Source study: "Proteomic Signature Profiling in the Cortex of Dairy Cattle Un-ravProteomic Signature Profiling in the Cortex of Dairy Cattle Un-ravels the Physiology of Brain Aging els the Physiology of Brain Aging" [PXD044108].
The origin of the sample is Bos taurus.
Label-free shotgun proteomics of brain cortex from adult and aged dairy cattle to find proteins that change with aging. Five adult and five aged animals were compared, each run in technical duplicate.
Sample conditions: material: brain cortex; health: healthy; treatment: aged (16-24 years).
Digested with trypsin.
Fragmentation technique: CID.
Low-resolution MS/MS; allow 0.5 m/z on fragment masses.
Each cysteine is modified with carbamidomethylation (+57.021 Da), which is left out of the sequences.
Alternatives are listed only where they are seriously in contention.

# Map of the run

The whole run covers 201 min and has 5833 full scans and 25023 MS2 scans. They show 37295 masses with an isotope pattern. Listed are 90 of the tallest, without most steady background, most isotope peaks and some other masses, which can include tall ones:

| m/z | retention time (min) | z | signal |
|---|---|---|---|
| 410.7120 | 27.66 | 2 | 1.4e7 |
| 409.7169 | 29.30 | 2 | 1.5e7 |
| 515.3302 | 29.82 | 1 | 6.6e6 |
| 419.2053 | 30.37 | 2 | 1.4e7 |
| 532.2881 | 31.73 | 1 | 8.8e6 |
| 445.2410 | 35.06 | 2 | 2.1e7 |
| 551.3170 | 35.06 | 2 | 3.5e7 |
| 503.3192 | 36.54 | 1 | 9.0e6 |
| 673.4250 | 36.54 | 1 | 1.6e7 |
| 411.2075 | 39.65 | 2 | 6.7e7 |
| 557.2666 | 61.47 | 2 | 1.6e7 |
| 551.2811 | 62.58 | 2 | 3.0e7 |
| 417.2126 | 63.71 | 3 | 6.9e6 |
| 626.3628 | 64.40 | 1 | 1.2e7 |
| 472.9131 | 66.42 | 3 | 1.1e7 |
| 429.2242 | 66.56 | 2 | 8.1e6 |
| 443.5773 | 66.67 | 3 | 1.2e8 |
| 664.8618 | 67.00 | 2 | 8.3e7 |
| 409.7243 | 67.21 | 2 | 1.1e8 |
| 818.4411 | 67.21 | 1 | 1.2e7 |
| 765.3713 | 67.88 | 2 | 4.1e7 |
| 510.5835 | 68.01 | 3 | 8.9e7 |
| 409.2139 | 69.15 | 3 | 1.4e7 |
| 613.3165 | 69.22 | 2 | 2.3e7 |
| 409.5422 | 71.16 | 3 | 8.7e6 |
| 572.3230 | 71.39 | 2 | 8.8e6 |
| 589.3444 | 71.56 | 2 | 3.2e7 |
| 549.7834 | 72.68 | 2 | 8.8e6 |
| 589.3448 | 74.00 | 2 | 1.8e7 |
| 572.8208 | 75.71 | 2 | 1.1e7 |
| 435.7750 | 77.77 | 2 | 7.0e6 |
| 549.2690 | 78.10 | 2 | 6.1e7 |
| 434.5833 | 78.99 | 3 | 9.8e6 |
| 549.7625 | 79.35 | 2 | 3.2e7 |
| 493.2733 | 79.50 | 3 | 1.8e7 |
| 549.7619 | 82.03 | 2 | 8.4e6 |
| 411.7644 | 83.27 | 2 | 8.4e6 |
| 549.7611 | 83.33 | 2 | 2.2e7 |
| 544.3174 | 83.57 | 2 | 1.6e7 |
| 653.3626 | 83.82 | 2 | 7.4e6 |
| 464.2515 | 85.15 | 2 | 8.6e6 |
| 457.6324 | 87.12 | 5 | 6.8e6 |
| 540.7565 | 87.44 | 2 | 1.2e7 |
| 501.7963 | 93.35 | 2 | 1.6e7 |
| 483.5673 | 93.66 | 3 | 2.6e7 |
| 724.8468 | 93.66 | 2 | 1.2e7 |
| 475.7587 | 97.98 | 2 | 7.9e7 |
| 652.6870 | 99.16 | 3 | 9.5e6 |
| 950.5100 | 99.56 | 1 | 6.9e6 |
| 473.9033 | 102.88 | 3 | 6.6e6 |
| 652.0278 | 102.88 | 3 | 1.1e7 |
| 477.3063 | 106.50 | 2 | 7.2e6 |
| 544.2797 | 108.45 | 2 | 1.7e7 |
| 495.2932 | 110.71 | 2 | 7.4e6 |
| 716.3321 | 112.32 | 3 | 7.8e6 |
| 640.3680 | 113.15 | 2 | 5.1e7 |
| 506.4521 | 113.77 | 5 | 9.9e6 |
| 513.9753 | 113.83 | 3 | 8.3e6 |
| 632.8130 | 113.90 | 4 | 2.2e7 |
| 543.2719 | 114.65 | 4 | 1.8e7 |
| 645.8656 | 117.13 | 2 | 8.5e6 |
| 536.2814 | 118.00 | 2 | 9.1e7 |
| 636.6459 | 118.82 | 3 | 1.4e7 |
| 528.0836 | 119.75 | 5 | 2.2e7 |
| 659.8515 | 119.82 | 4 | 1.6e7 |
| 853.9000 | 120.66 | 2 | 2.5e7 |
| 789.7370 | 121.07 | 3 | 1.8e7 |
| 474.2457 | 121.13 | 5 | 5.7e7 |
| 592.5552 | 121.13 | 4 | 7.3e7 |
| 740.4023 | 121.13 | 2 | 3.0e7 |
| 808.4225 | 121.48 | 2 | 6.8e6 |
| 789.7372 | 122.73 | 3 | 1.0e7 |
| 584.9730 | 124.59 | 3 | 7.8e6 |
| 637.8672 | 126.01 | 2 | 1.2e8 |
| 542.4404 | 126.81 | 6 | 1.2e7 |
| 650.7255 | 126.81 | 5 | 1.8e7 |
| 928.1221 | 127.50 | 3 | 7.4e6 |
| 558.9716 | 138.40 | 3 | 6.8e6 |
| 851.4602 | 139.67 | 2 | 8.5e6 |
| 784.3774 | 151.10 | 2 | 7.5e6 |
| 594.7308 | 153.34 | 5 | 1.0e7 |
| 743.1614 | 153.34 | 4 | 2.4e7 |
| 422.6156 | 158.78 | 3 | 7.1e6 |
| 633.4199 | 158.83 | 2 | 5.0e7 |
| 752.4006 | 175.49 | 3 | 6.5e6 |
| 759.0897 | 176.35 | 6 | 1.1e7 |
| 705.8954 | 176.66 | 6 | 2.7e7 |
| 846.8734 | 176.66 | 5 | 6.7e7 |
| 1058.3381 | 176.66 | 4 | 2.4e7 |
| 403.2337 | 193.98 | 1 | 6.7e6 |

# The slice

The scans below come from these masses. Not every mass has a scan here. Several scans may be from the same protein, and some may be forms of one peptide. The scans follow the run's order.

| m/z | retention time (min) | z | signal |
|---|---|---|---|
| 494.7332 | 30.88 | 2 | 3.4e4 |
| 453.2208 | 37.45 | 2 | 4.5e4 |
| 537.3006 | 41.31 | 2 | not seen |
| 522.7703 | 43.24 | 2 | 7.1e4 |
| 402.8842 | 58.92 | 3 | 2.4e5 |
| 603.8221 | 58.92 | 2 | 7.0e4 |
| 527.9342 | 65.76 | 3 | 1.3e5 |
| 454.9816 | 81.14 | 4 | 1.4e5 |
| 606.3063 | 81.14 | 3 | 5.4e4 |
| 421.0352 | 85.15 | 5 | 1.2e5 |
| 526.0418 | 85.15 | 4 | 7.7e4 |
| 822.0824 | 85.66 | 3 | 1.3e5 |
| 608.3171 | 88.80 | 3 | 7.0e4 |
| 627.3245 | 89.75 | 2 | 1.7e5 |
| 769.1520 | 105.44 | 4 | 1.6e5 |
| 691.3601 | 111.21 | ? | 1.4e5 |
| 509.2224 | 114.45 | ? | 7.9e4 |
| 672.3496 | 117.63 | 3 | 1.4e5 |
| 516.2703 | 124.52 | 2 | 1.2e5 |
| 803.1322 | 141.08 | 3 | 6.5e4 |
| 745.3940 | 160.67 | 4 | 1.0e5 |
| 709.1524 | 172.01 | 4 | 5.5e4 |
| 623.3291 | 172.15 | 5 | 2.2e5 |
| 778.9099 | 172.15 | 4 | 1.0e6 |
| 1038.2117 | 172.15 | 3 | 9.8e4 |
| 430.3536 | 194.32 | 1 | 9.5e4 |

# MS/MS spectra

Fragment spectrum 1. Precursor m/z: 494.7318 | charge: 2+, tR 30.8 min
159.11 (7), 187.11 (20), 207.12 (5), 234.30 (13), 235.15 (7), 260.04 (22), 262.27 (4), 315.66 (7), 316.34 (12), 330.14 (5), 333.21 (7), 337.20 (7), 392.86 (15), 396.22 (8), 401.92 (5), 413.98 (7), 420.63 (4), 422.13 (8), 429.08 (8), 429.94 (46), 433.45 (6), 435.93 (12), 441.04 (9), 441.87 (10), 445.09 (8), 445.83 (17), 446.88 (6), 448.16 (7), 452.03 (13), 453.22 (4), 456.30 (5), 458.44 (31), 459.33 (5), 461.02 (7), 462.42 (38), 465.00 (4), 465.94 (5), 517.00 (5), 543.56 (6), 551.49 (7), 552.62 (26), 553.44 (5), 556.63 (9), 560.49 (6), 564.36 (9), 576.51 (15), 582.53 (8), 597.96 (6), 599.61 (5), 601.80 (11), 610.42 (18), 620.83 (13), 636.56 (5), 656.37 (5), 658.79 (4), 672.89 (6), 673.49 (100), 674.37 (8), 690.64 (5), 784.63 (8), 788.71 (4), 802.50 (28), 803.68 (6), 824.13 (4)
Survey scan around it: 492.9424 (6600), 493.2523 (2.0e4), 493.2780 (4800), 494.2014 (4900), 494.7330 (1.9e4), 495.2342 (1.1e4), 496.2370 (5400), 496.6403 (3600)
Fragment annotation:
234.30 → y2 +SK
333.21 → y3 +V
576.51 → y5 +DQ
673.49 → y6 +P
802.50 → y7 +E
187.11 → b2 +AD
159.11 → a2
316.34 → b3 or y3-17
674.37 → y6 isotope
803.68 → y7 isotope
Call: ADEPDQVSK - very high, 99%
Protein: Ankyrin-1 (ANK1, A0AAA9SPF9)

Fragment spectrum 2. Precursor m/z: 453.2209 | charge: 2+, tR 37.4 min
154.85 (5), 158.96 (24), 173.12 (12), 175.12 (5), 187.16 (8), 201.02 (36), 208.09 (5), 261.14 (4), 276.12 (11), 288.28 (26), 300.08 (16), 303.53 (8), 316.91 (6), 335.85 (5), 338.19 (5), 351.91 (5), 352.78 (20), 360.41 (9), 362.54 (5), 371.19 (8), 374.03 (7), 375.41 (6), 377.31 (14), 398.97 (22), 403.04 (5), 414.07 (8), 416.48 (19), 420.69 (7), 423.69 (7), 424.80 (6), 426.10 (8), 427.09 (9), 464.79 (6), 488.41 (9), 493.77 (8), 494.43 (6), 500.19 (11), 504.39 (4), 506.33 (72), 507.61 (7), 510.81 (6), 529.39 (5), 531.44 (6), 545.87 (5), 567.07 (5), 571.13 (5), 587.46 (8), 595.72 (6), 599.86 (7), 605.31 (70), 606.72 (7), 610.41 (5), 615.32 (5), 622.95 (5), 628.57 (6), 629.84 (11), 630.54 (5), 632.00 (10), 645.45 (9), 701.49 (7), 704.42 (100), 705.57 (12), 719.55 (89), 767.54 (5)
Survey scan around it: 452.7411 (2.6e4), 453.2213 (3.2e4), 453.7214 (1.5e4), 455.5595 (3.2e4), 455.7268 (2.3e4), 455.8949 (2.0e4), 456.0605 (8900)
Fragment annotation:
261.14 → y2 +NK
375.41 → y3 +N
719.55 → y6 +IAC
360.41 → y6^2+
300.08 → b2 +WI
371.19 → b3 +A
531.44 → b4 +C
645.45 → b5 +N
Call: WIACNNK - low, 60%; alternatively SVSDNDIR - very low, 10%
More than one peptide fits the precursor and some of the fragments.
Protein: Calcium voltage-gated channel auxiliary subunit alpha2delta 4 (CACNA2D4, A0A3Q1MS89), if the peptide is right

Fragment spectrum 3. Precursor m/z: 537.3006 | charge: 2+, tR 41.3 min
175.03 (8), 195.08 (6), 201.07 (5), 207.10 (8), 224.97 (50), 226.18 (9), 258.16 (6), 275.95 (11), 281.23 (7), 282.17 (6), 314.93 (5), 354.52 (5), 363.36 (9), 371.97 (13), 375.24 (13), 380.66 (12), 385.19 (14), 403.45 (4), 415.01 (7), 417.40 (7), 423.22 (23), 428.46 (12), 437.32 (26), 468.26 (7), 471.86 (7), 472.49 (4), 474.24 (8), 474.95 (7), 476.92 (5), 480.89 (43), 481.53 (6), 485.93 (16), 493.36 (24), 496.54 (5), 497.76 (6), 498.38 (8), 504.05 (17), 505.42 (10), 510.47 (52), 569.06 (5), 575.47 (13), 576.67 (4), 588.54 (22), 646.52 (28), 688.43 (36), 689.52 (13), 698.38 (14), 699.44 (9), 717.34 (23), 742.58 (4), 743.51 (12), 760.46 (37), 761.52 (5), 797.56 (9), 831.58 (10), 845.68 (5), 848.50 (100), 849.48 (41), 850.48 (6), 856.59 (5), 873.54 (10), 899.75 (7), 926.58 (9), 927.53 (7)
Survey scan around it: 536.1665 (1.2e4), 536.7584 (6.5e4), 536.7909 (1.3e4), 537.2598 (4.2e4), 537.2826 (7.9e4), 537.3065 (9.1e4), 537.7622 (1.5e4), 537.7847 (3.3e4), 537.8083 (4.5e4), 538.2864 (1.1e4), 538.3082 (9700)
Fragment annotation:
175.03 → y1 +R
760.46 → y6
380.66 → y6^2+
873.54 → y7 +I
437.32 → y7^2+
201.07 → b2 +AE
385.19 → b4 +IA
742.58 → y6-18
743.51 → y6-17
856.59 → y7-17
761.52 → y6 isotope
Call: AEIASRRDR - low, 55%; alternatively LEAALASKDR - very low, 5%
More than one peptide fits the precursor and some of the fragments.

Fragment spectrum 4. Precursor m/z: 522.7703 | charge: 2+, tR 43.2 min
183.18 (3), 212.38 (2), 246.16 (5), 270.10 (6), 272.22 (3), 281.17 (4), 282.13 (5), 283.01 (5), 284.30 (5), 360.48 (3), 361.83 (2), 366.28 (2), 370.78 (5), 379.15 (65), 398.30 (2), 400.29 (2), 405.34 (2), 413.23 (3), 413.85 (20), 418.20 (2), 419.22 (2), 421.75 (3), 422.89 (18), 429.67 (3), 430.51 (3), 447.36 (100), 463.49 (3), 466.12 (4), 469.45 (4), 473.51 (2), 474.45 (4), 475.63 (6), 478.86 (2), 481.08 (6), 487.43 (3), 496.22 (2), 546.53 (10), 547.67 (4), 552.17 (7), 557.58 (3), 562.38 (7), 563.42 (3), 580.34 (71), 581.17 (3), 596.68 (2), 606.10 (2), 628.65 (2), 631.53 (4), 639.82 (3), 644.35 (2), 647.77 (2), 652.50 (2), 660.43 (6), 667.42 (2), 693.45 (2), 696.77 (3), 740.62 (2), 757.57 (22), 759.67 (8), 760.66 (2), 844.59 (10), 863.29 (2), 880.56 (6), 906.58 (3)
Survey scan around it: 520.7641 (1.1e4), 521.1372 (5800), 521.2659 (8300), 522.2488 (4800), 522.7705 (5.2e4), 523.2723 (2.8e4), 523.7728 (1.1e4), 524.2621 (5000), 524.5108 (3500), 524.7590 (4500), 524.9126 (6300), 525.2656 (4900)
Fragment annotation:
447.36 → y4
546.53 → y5 +V
660.43 → y6 +N
757.57 → y7 +P
379.15 → y7^2+
844.59 → y8 +S
422.89 → y8^2+
413.85 → y8-18^2+
183.18 → b2-18
580.34 → b6-18
667.42 → b7-18
880.56 → b9-18
547.67 → y5 isotope
581.17 → b6-18 isotope
Call: EASPNVSNVK - very high, 99%
Protein: Ankyrin-1 (ANK1, A0AAA9SPF9)

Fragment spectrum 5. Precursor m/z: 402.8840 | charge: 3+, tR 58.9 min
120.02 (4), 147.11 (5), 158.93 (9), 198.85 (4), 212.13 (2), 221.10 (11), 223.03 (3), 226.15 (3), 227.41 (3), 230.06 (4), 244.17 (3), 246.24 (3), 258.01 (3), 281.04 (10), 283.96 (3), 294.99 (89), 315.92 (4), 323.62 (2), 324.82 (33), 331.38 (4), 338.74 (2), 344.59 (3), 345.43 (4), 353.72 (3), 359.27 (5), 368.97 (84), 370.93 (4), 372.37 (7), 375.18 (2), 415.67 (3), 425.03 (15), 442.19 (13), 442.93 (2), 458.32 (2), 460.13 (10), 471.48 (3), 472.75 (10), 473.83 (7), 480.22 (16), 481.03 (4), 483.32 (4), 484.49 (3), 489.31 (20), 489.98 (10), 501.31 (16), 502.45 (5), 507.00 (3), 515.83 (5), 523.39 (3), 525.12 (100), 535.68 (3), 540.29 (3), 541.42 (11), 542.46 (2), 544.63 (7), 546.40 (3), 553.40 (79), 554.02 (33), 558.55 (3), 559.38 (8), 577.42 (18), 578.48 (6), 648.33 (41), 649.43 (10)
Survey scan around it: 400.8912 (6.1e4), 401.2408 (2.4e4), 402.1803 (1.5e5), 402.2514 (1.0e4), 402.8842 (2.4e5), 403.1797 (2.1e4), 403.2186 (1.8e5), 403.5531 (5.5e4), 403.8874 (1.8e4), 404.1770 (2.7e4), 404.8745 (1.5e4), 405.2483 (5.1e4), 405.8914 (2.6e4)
Fragment annotation:
147.11 → y1 +K
244.17 → y2 +P
372.37 → y3 +K
501.31 → y4 +E
648.33 → y5 +F
324.82 → y5^2+
425.03 → y7^2+ +TV
489.31 → y8^2+ +E
525.12 → y9^2+ +A
553.40 → y10^2+ +G
158.93 → b2 +TG
230.06 → b3 +A
359.27 → b4 +E
460.13 → b5 +T
559.38 → b6 +V
480.22 → y8-18^2+
442.19 → b5-18
120.02 → F immonium
502.45 → y4 isotope
649.43 → y5 isotope
Call: TGAETVFEKPK - very high, 99%
Protein: Musculoskeletal embryonic nuclear protein 1 (MUSTN1, Q32KU9)

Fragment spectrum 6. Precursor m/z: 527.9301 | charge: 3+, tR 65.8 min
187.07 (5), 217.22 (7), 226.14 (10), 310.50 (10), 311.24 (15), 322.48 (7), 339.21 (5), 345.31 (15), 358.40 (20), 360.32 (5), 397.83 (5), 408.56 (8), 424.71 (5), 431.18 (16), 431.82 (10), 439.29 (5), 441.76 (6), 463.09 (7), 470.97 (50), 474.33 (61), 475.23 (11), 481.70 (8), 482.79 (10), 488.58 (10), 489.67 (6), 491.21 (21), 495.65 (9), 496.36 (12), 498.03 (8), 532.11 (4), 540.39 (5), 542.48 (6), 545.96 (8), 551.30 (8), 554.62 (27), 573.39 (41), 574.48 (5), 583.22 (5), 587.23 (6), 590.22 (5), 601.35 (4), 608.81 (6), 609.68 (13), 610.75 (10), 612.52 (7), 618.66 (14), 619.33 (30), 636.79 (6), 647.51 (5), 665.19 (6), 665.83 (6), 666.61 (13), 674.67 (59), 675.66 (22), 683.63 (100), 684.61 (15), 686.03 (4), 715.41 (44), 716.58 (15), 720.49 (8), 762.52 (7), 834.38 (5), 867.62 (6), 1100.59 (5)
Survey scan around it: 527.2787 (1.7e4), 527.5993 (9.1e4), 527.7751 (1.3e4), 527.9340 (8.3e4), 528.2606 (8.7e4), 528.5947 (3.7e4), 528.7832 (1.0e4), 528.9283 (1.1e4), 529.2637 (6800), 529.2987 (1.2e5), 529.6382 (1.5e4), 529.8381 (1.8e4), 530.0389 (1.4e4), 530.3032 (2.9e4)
Fragment annotation:
345.31 → y3 +VAR
474.33 → y4 +E
573.39 → y5 +V
720.49 → y6 +F
834.38 → y7 +N
1100.59 → y9 +HE
683.63 → y11^2+ +EH
431.18 → b7^2+
554.62 → b9^2+ +FV
475.23 → y4 isotope
574.48 → y5 isotope
Call: TLEHHENFVEVAR at M+1 - moderate, 75%; alternatively TLEHHEN(deam)FVEVAR - very low, 5%
The 1 Da shift has two readings: isotope or deamidation.
Protein: Ankyrin-1 (ANK1, A0AAA9SPF9)

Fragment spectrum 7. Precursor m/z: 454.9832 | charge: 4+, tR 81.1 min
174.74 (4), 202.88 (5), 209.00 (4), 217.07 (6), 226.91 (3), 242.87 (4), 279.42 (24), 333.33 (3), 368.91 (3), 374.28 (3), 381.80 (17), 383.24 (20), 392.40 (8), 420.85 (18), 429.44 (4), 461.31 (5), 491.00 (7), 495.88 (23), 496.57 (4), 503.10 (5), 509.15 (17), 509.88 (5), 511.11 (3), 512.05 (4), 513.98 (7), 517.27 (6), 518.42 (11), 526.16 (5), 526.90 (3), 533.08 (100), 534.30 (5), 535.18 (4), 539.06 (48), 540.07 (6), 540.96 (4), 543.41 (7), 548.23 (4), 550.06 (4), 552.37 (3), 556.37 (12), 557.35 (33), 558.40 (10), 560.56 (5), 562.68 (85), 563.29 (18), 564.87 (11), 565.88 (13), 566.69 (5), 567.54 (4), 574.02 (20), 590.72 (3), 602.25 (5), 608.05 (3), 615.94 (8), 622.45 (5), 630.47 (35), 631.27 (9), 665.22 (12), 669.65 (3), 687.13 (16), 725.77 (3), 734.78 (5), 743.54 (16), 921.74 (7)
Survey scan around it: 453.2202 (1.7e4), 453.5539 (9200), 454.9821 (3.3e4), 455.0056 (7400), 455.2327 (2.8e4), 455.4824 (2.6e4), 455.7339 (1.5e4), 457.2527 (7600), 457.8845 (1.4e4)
Fragment annotation:
557.35 → y6
279.42 → y6^2+
574.02 → y11^2+
630.47 → y12^2+ +L
687.13 → y13^2+ +L
743.54 → y14^2+ +L
526.90 → b9^2+
564.87 → y11-18^2+
383.24 → y8^2+ or y11^3+
420.85 → y12^3+ or b11^3+
509.15 → y10^2+ or b14-18^3+
539.06 → y15^3+ or b15^3+
562.68 → b10^2+ or y16^3+
Call: MAELLLEHDAHPNAAGK - very high, 99%
Protein: Ankyrin-1 (ANK1, A0AAA9SPF9)

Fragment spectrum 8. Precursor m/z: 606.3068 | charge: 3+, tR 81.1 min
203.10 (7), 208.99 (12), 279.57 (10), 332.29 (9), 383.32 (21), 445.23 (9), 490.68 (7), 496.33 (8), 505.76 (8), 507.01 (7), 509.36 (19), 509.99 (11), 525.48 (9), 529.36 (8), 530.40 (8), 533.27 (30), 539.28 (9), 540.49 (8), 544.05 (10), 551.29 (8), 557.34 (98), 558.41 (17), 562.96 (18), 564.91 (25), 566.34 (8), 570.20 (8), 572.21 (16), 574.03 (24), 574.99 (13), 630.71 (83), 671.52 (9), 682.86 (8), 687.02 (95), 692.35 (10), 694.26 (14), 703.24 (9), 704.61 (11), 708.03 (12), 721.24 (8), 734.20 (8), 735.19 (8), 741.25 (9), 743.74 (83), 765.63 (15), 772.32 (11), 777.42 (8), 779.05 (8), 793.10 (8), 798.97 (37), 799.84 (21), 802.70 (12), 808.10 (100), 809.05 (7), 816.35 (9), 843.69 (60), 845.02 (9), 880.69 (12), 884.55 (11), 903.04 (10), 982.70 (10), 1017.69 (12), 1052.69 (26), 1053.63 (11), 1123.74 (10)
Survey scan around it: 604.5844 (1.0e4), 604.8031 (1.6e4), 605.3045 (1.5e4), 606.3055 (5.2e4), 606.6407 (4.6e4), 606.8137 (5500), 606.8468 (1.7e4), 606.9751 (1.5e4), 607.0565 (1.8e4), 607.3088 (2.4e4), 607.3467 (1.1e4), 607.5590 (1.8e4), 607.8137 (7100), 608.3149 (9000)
The same neutral mass as scan 7, at another charge and at about the same time. The peaks in common include that scan's y6, y11^2+, y12^2+, y13^2+ and y14^2+.
Fragment annotation:
557.34 → y6
765.63 → y8 +AH
880.69 → y9 +D
1017.69 → y10 +H
509.36 → y10^2+
574.03 → y11^2+ +E
630.71 → y12^2+ +L
687.02 → y13^2+ +L
743.74 → y14^2+ +L
496.33 → y14^3+
843.69 → y16^2+ +AE
203.10 → b2 +MA
332.29 → b3 +E
445.23 → b4 +L
671.52 → b6 +LL
1052.69 → b9 +EHD
1123.74 → b10 +A
772.32 → b14^2+
383.32 → y8^2+ or y11^3+
1053.63 → b9 isotope
Call: MAELLLEHDAHPNAAGK - very high, 99%
Protein: Ankyrin-1 (ANK1, A0AAA9SPF9)

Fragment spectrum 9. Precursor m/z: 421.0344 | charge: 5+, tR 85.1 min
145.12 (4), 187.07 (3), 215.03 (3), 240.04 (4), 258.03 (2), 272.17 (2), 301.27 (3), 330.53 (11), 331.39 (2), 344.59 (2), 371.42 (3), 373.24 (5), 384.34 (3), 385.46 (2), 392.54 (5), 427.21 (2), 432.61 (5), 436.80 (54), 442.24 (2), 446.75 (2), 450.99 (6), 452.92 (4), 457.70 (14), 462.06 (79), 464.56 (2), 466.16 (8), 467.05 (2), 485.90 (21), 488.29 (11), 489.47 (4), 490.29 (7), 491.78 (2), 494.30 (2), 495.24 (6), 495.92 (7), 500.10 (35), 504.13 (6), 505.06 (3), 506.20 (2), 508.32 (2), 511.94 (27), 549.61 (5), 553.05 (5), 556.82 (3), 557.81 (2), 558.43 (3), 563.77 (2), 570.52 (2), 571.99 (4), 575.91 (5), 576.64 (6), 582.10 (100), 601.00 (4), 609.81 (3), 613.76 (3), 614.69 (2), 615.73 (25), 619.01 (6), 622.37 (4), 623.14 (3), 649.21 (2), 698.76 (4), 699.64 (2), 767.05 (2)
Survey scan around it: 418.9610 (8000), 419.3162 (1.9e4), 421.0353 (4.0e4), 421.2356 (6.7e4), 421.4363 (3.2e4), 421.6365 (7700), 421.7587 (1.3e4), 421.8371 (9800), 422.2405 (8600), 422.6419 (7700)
Fragment annotation:
373.24 → y3 +VVR
488.29 → y4 +D
466.16 → y12^3+
511.94 → y13^3+ +H
582.10 → y15^3+ +PL
615.73 → y16^3+ +T
145.12 → b2 +SG
258.03 → b3 +L
489.47 → y4 isotope
Call: SGLTPLHVAVHHNHLDVVR - very high, 99%
Protein: Ankyrin-1 (ANK1, A0AAA9SPF9)

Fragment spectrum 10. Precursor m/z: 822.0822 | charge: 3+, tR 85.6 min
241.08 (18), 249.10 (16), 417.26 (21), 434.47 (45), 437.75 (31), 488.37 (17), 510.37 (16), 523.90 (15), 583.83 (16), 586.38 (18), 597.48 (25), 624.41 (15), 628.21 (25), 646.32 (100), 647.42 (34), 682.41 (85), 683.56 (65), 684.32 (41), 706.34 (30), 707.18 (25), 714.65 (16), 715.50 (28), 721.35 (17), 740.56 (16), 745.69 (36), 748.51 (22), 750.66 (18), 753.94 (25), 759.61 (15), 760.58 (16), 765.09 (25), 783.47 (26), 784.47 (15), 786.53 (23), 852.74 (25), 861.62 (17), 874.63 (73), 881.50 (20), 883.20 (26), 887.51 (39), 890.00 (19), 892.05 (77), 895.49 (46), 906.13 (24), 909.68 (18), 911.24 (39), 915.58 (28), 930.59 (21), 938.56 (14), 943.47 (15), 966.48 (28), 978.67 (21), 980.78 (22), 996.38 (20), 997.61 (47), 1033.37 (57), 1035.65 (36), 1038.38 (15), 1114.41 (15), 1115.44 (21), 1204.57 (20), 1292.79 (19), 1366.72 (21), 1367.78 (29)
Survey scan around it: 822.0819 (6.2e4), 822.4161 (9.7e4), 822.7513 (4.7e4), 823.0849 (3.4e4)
Fragment annotation:
417.26 → y4
646.32 → y6 +TQ
874.63 → y8 +PM
437.75 → y8^2+
488.37 → y9^2+ +T
523.90 → y10^2+ +A
715.50 → y14^2+
892.05 → y17^2+ +PQQ
682.41 → b7
745.69 → b15^2+
1035.65 → b10 or y20^2+
647.42 → y6 isotope
Call: LPSPTSVPQQPASQATPMTQGQGR - high, 90%
Protein: Synapsin-1 (SYN1, P17599)

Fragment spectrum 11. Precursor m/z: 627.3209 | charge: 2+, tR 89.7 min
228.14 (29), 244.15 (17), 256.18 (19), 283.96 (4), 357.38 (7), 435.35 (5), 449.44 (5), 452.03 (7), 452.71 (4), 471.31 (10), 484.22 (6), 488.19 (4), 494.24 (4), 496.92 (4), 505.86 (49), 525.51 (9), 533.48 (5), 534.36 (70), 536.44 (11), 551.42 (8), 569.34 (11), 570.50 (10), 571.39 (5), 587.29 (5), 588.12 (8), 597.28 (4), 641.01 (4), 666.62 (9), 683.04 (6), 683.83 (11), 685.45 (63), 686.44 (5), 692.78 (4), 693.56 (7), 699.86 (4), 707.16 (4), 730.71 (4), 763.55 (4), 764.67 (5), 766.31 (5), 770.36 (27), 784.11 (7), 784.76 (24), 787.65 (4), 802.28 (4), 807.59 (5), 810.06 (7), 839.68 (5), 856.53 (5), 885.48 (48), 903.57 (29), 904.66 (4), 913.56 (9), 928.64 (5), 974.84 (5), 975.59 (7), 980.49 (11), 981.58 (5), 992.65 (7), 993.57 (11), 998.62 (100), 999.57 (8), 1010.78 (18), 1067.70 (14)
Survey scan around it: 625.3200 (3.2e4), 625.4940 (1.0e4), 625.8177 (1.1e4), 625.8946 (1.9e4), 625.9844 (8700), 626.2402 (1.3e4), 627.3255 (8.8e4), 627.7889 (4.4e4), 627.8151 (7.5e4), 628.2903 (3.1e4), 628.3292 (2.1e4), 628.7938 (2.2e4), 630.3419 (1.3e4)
Fragment annotation:
357.38 → y3 +LPK
471.31 → y4 +N
685.45 → y6 +DV
784.76 → y7 +V
913.56 → y8 +E
505.86 → y9^2+ +P
1067.70 → y10 +G
534.36 → y10^2+
569.34 → b6
525.51 → y10-18^2+
551.42 → b6-18
244.15 → b3 or y2
993.57 → b10-17 or y9-17
1010.78 → y9 or b10
686.44 → y6 isotope
Call: GEGPEVDVNLPK - very high, 99%
Protein: AHNAK nucleoprotein (AHNAK, A0A3Q1NE82)

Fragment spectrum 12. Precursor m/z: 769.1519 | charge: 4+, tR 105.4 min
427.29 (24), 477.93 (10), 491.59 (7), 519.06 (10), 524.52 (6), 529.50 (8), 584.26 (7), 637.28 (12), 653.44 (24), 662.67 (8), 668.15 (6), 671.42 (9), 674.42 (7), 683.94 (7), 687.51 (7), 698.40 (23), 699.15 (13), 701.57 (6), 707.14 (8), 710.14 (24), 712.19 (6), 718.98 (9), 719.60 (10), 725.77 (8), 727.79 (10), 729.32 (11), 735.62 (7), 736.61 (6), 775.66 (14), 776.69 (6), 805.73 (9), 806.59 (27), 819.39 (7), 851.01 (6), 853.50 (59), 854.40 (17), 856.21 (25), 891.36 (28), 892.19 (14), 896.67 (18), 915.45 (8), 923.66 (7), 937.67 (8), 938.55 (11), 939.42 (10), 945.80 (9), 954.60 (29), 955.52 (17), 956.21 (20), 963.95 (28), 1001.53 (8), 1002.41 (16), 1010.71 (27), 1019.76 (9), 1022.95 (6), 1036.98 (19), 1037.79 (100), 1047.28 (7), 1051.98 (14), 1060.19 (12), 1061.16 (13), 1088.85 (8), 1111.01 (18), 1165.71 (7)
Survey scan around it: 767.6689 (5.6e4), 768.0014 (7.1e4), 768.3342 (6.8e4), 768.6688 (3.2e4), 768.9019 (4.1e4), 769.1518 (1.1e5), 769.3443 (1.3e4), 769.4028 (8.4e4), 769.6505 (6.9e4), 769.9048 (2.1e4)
Fragment annotation:
853.50 → y8
427.29 → y8^2+
477.93 → y9^2+ +T
698.40 → y13^2+
524.52 → b5
923.66 → b8 +HVY
519.06 → b9^2+ +L
1165.71 → b10 +E
662.67 → b12^2+ +GT
718.98 → b13^2+ +L
775.66 → b14^2+ +L
1060.19 → b19^2+
1111.01 → b20^2+ +T
954.60 → y9 or y18^2+
1001.53 → y27^3+ or b18-18^2+
854.40 → y8 isotope
Call: ALSDHHVYLEGTLLKPNMVTPGHACAIK at M+1 - moderate, 80%
Protein: Fructose-bisphosphate aldolase (ALDOC, A0A3S5ZPB0), if the peptide is right

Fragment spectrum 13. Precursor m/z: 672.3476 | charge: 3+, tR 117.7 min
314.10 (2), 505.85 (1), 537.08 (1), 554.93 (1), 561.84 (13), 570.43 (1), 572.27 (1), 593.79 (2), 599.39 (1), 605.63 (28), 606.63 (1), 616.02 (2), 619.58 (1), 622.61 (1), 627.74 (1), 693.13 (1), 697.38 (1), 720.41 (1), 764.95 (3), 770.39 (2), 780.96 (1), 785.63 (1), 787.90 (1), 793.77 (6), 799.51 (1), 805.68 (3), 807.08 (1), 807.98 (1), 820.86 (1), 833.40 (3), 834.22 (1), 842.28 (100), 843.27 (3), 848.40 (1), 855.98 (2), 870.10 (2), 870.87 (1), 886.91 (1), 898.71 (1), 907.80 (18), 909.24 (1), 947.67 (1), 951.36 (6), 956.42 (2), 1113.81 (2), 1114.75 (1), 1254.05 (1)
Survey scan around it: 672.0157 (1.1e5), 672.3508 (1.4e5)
Fragment annotation:
793.77 → y15^2+
842.28 → y16^2+ +P
561.84 → y16^3+
907.80 → y17^2+ +M
605.63 → y17^3+
951.36 → y18^2+ +S
833.40 → y16-18^2+
Call: ISMPGFKGEGPEVDVN(deam)LPK - low, 55%; alternatively ISMPGFKGEGPEVDVNLPK at M+1 - very low, 15%
The 1 Da shift has two readings: isotope or deamidation.
Protein: AHNAK nucleoprotein (AHNAK, A0A3Q1NE82), if the peptide is right

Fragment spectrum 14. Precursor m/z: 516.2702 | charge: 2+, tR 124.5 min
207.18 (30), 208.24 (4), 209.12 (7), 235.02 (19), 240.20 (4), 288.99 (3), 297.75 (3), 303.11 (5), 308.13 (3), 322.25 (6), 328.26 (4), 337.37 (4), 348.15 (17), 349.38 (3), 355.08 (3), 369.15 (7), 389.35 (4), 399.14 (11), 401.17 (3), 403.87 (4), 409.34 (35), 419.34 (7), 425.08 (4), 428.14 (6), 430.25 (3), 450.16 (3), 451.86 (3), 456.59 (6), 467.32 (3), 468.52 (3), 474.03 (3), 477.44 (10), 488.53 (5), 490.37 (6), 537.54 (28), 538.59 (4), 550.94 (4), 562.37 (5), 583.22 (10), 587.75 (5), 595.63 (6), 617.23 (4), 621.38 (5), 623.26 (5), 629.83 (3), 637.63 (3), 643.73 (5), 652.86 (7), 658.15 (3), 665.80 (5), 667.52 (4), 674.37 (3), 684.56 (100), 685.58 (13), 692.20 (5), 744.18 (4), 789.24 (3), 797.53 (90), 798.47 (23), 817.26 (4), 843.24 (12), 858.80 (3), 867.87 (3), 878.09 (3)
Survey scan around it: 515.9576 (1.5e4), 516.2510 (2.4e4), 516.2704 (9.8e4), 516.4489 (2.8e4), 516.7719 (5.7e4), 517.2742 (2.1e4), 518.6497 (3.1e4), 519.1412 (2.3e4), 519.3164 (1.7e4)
Fragment annotation:
322.25 → y2 +FR
409.34 → y3 +S
537.54 → y4 +Q
684.56 → y5 +F
797.53 → y6 +L
399.14 → y6^2+
235.02 → b2 +SF
348.15 → b3 +L
623.26 → b5 +FQ
477.44 → b4-18
207.18 → a2
538.59 → y4 isotope
685.58 → y5 isotope
798.47 → y6 isotope
Call: SFLFQSFR - very high, 99%
Protein: Ankyrin-1 (ANK1, A0AAA9SPF9)

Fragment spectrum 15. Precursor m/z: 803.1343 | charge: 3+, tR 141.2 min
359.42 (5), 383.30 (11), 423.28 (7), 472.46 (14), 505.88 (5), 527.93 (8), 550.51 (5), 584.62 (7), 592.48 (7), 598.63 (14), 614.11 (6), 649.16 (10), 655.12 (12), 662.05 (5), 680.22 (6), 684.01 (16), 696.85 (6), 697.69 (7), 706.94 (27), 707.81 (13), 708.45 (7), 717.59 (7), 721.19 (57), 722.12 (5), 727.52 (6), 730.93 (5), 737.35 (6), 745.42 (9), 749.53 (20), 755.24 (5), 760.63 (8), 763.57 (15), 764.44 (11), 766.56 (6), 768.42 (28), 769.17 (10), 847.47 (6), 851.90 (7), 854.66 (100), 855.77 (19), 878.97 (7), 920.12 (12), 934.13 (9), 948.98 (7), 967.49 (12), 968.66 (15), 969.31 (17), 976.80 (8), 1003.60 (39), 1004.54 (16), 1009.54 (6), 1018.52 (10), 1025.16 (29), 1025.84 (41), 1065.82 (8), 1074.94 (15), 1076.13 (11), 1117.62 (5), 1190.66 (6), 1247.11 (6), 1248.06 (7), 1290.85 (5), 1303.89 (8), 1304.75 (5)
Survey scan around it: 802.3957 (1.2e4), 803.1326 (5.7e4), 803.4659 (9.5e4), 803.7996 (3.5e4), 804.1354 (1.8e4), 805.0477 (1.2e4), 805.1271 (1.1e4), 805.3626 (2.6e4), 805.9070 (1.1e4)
Fragment annotation:
472.46 → y4
854.66 → y8
1290.85 → y12
745.42 → y14^2+ +AQ
851.90 → y16^2+ +LV
920.12 → y17^2+ +H
976.80 → y18^2+ +L
1025.16 → y19^2+ +P
684.01 → y19^3+
359.42 → b4
1117.62 → b11
1303.89 → b13 +EG
721.19 → b14^2+ +H
968.66 → b19^2+
1018.52 → b20^2+ +V
1074.94 → b21^2+ +L
1065.82 → b21-18^2+
768.42 → b15-18^2+ or y22-18^3+
967.49 → y9 or y18-18^2+
855.77 → y8 isotope
1304.75 → b13 isotope
Call: SGLTPLHLVAQEGHIPVADVLIK - very high, 99%
Protein: Ankyrin-1 (ANK1, A0AAA9SPF9)

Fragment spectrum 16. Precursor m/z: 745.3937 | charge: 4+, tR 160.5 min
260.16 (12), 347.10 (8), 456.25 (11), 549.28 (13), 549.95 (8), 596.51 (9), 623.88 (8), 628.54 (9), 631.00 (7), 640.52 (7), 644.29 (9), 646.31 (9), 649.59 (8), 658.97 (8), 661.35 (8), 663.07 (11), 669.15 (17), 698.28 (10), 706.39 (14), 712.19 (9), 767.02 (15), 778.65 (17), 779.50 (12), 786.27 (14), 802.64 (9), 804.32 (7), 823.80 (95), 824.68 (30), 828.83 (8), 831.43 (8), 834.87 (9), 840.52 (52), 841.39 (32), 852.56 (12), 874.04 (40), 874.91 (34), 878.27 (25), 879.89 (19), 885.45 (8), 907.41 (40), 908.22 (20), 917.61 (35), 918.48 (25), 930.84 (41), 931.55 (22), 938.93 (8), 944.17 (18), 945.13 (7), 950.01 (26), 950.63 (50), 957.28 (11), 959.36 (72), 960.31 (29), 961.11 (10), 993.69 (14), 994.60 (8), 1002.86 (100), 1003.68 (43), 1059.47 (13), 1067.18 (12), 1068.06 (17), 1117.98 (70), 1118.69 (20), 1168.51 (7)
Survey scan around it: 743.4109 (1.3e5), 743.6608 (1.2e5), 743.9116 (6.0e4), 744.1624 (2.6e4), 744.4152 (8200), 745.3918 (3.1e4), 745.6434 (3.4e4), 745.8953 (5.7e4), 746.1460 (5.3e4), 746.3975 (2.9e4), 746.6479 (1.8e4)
Fragment annotation:
456.25 → y4
706.39 → y6 +HL
823.80 → y15^2+
874.04 → y16^2+ +T
959.36 → y18^2+ +GL
1002.86 → y19^2+ +S
1067.18 → y20^2+ +E
1117.98 → y21^2+ +T
778.65 → y22^3+ +V
878.27 → y25^3+ +IDA
907.41 → y26^3+ +S
260.16 → b3 +MGA
347.10 → b4 +S
646.31 → b7 +IDA
804.32 → b24^3+
993.69 → y19-18^2+
840.52 → y24^3+ or b17^2+
930.84 → y17^2+ or y27^3+
950.01 → y28^3+ or y18-18^2+
Call: MGASIDAVTESGLTPLHVASFMGHLPIVK - very high, 99%
Protein: Ankyrin-1 (ANK1, A0AAA9SPF9)

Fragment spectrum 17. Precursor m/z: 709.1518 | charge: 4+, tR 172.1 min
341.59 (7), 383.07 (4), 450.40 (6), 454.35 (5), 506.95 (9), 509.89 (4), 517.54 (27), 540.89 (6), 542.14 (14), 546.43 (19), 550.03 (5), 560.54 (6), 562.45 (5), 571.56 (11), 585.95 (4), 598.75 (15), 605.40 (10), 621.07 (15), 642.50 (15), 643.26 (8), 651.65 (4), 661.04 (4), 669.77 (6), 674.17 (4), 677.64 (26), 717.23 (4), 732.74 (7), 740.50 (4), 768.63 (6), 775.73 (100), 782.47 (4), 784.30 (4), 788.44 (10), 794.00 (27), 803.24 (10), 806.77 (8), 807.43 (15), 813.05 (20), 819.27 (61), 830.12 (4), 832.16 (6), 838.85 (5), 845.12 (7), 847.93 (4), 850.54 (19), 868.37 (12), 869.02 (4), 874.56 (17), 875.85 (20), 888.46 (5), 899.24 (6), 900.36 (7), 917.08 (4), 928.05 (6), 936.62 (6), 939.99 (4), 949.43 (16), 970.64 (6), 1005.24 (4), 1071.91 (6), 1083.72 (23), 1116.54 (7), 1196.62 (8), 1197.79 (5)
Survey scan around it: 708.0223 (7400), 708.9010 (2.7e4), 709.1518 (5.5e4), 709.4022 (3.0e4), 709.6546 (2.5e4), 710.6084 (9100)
Fragment annotation:
506.95 → y9^2+
571.56 → y10^2+ +E
621.07 → y11^2+ +V
677.64 → y12^2+ +I
775.73 → y14^2+ +PV
517.54 → y14^3+
819.27 → y15^2+ +S
546.43 → y15^3+
875.85 → y16^2+ +L
949.43 → y17^2+ +F
794.00 → y22^3+
813.05 → y23^3+ +G
850.54 → y24^3+ +L
454.35 → b5
936.62 → b10
1083.72 → b11 +F
1196.62 → b12 +L
642.50 → b13^2+ +S
740.50 → b15^2+ +PV
784.30 → y7-18
1197.79 → b12 isotope
Call: VIALGPTGVQFLSPVIVEIPHFASQGR at M+1 - low, 60%; alternatively VIALGPTGVQFLSPVIVEIPHFASQ(deam)GR - low, 40%
The 1 Da shift has two readings: isotope or deamidation.
Protein: Ankyrin-1 (ANK1, A0AAA9SPF9)

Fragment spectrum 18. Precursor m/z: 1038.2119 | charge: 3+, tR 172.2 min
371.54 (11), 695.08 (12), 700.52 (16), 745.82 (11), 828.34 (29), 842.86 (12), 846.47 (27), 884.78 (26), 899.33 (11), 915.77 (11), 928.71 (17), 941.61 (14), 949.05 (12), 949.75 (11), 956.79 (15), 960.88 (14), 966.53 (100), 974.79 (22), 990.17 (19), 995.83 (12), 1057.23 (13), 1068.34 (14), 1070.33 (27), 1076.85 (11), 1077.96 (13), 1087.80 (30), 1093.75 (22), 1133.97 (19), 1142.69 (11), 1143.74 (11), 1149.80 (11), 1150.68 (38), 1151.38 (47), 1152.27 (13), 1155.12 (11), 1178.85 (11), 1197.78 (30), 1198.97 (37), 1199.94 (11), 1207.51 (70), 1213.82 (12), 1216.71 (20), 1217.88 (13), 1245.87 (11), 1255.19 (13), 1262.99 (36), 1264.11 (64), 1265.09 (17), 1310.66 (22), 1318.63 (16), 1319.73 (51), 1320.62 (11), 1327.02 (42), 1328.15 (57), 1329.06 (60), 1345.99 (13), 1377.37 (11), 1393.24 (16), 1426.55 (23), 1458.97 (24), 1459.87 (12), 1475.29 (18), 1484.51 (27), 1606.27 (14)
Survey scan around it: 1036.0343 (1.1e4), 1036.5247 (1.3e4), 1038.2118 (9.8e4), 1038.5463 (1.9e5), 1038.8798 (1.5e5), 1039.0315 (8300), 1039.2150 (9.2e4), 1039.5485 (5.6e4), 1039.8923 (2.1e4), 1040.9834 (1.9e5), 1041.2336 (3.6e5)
Fragment annotation:
846.47 → y7
974.79 → y8 +K
1087.80 → y9 +I
1216.71 → y10 +E
1345.99 → y11 +E
1458.97 → y12 +L
915.77 → y15^2+ +SHF
1093.75 → y18^2+ +NEL
1150.68 → y19^2+ +N
1207.51 → y20^2+ +I
1264.11 → y21^2+ +L
1328.15 → y22^2+ +E
966.53 → y24^3+ +LK
700.52 → b6
828.34 → b14^2+
884.78 → b15^2+ +L
949.05 → b16^2+ +E
1070.33 → b18^2+ +EI
1198.97 → b20^2+ +KE
1262.99 → b21^2+ +Q
1327.02 → b22^2+ +E
1426.55 → b24^2+ +VV
1217.88 → y10 isotope
1459.87 → y12 isotope
Call: SELKELINNELSHFLEEIKEQEVVDK - very high, 99%
Protein: Protein S100-B (S100B, P02638)

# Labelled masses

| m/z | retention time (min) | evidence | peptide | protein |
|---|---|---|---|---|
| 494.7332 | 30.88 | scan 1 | ADEPDQVSK | ANK1 |
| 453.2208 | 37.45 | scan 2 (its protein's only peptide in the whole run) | WIACNNK (uncertain) | CACNA2D4, if the peptide is right (rests on one peptide) |
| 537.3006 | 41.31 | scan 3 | AEIASRRDR (uncertain) | - |
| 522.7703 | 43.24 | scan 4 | EASPNVSNVK | ANK1 |
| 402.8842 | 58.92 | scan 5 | TGAETVFEKPK | MUSTN1 |
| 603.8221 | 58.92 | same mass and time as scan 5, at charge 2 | TGAETVFEKPK | MUSTN1 |
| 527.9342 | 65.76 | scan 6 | TLEHHENFVEVAR at M+1 (uncertain) | ANK1 |
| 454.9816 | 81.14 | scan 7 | MAELLLEHDAHPNAAGK | ANK1 |
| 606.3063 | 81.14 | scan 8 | MAELLLEHDAHPNAAGK | ANK1 |
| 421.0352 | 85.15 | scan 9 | SGLTPLHVAVHHNHLDVVR | ANK1 |
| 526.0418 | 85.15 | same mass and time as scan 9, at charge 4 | SGLTPLHVAVHHNHLDVVR | ANK1 |
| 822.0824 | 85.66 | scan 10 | LPSPTSVPQQPASQATPMTQGQGR | SYN1 |
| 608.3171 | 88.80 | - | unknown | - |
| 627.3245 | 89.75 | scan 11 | GEGPEVDVNLPK | AHNAK |
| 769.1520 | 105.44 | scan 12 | ALSDHHVYLEGTLLKPNMVTPGHACAIK at M+1 (uncertain) | ALDOC, if the peptide is right |
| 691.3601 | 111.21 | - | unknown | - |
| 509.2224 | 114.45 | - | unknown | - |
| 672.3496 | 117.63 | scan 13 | ISMPGFKGEGPEVDVN(deam)LPK (uncertain) | AHNAK, if the peptide is right |
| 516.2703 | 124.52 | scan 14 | SFLFQSFR | ANK1 |
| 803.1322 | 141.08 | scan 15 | SGLTPLHLVAQEGHIPVADVLIK | ANK1 |
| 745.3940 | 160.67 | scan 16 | MGASIDAVTESGLTPLHVASFMGHLPIVK | ANK1 |
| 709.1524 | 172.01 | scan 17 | VIALGPTGVQFLSPVIVEIPHFASQGR at M+1 (uncertain) | ANK1 |
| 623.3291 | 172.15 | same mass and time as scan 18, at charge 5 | SELKELINNELSHFLEEIKEQEVVDK | S100B |
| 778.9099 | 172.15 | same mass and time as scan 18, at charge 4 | SELKELINNELSHFLEEIKEQEVVDK | S100B |
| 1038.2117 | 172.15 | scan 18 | SELKELINNELSHFLEEIKEQEVVDK | S100B |
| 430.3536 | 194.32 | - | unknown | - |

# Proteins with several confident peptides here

- Scans 1, 4, 6, 7, 8, 9, 14, 15, 16 and 17: 9 peptides of Ankyrin-1 (ANK1, A0AAA9SPF9). These scans cover residues 426-454, 460-469, 584-619, 700-722, 906-914, 1007-1033, 1301-1313 and 1344-1351 of its 1892 residues.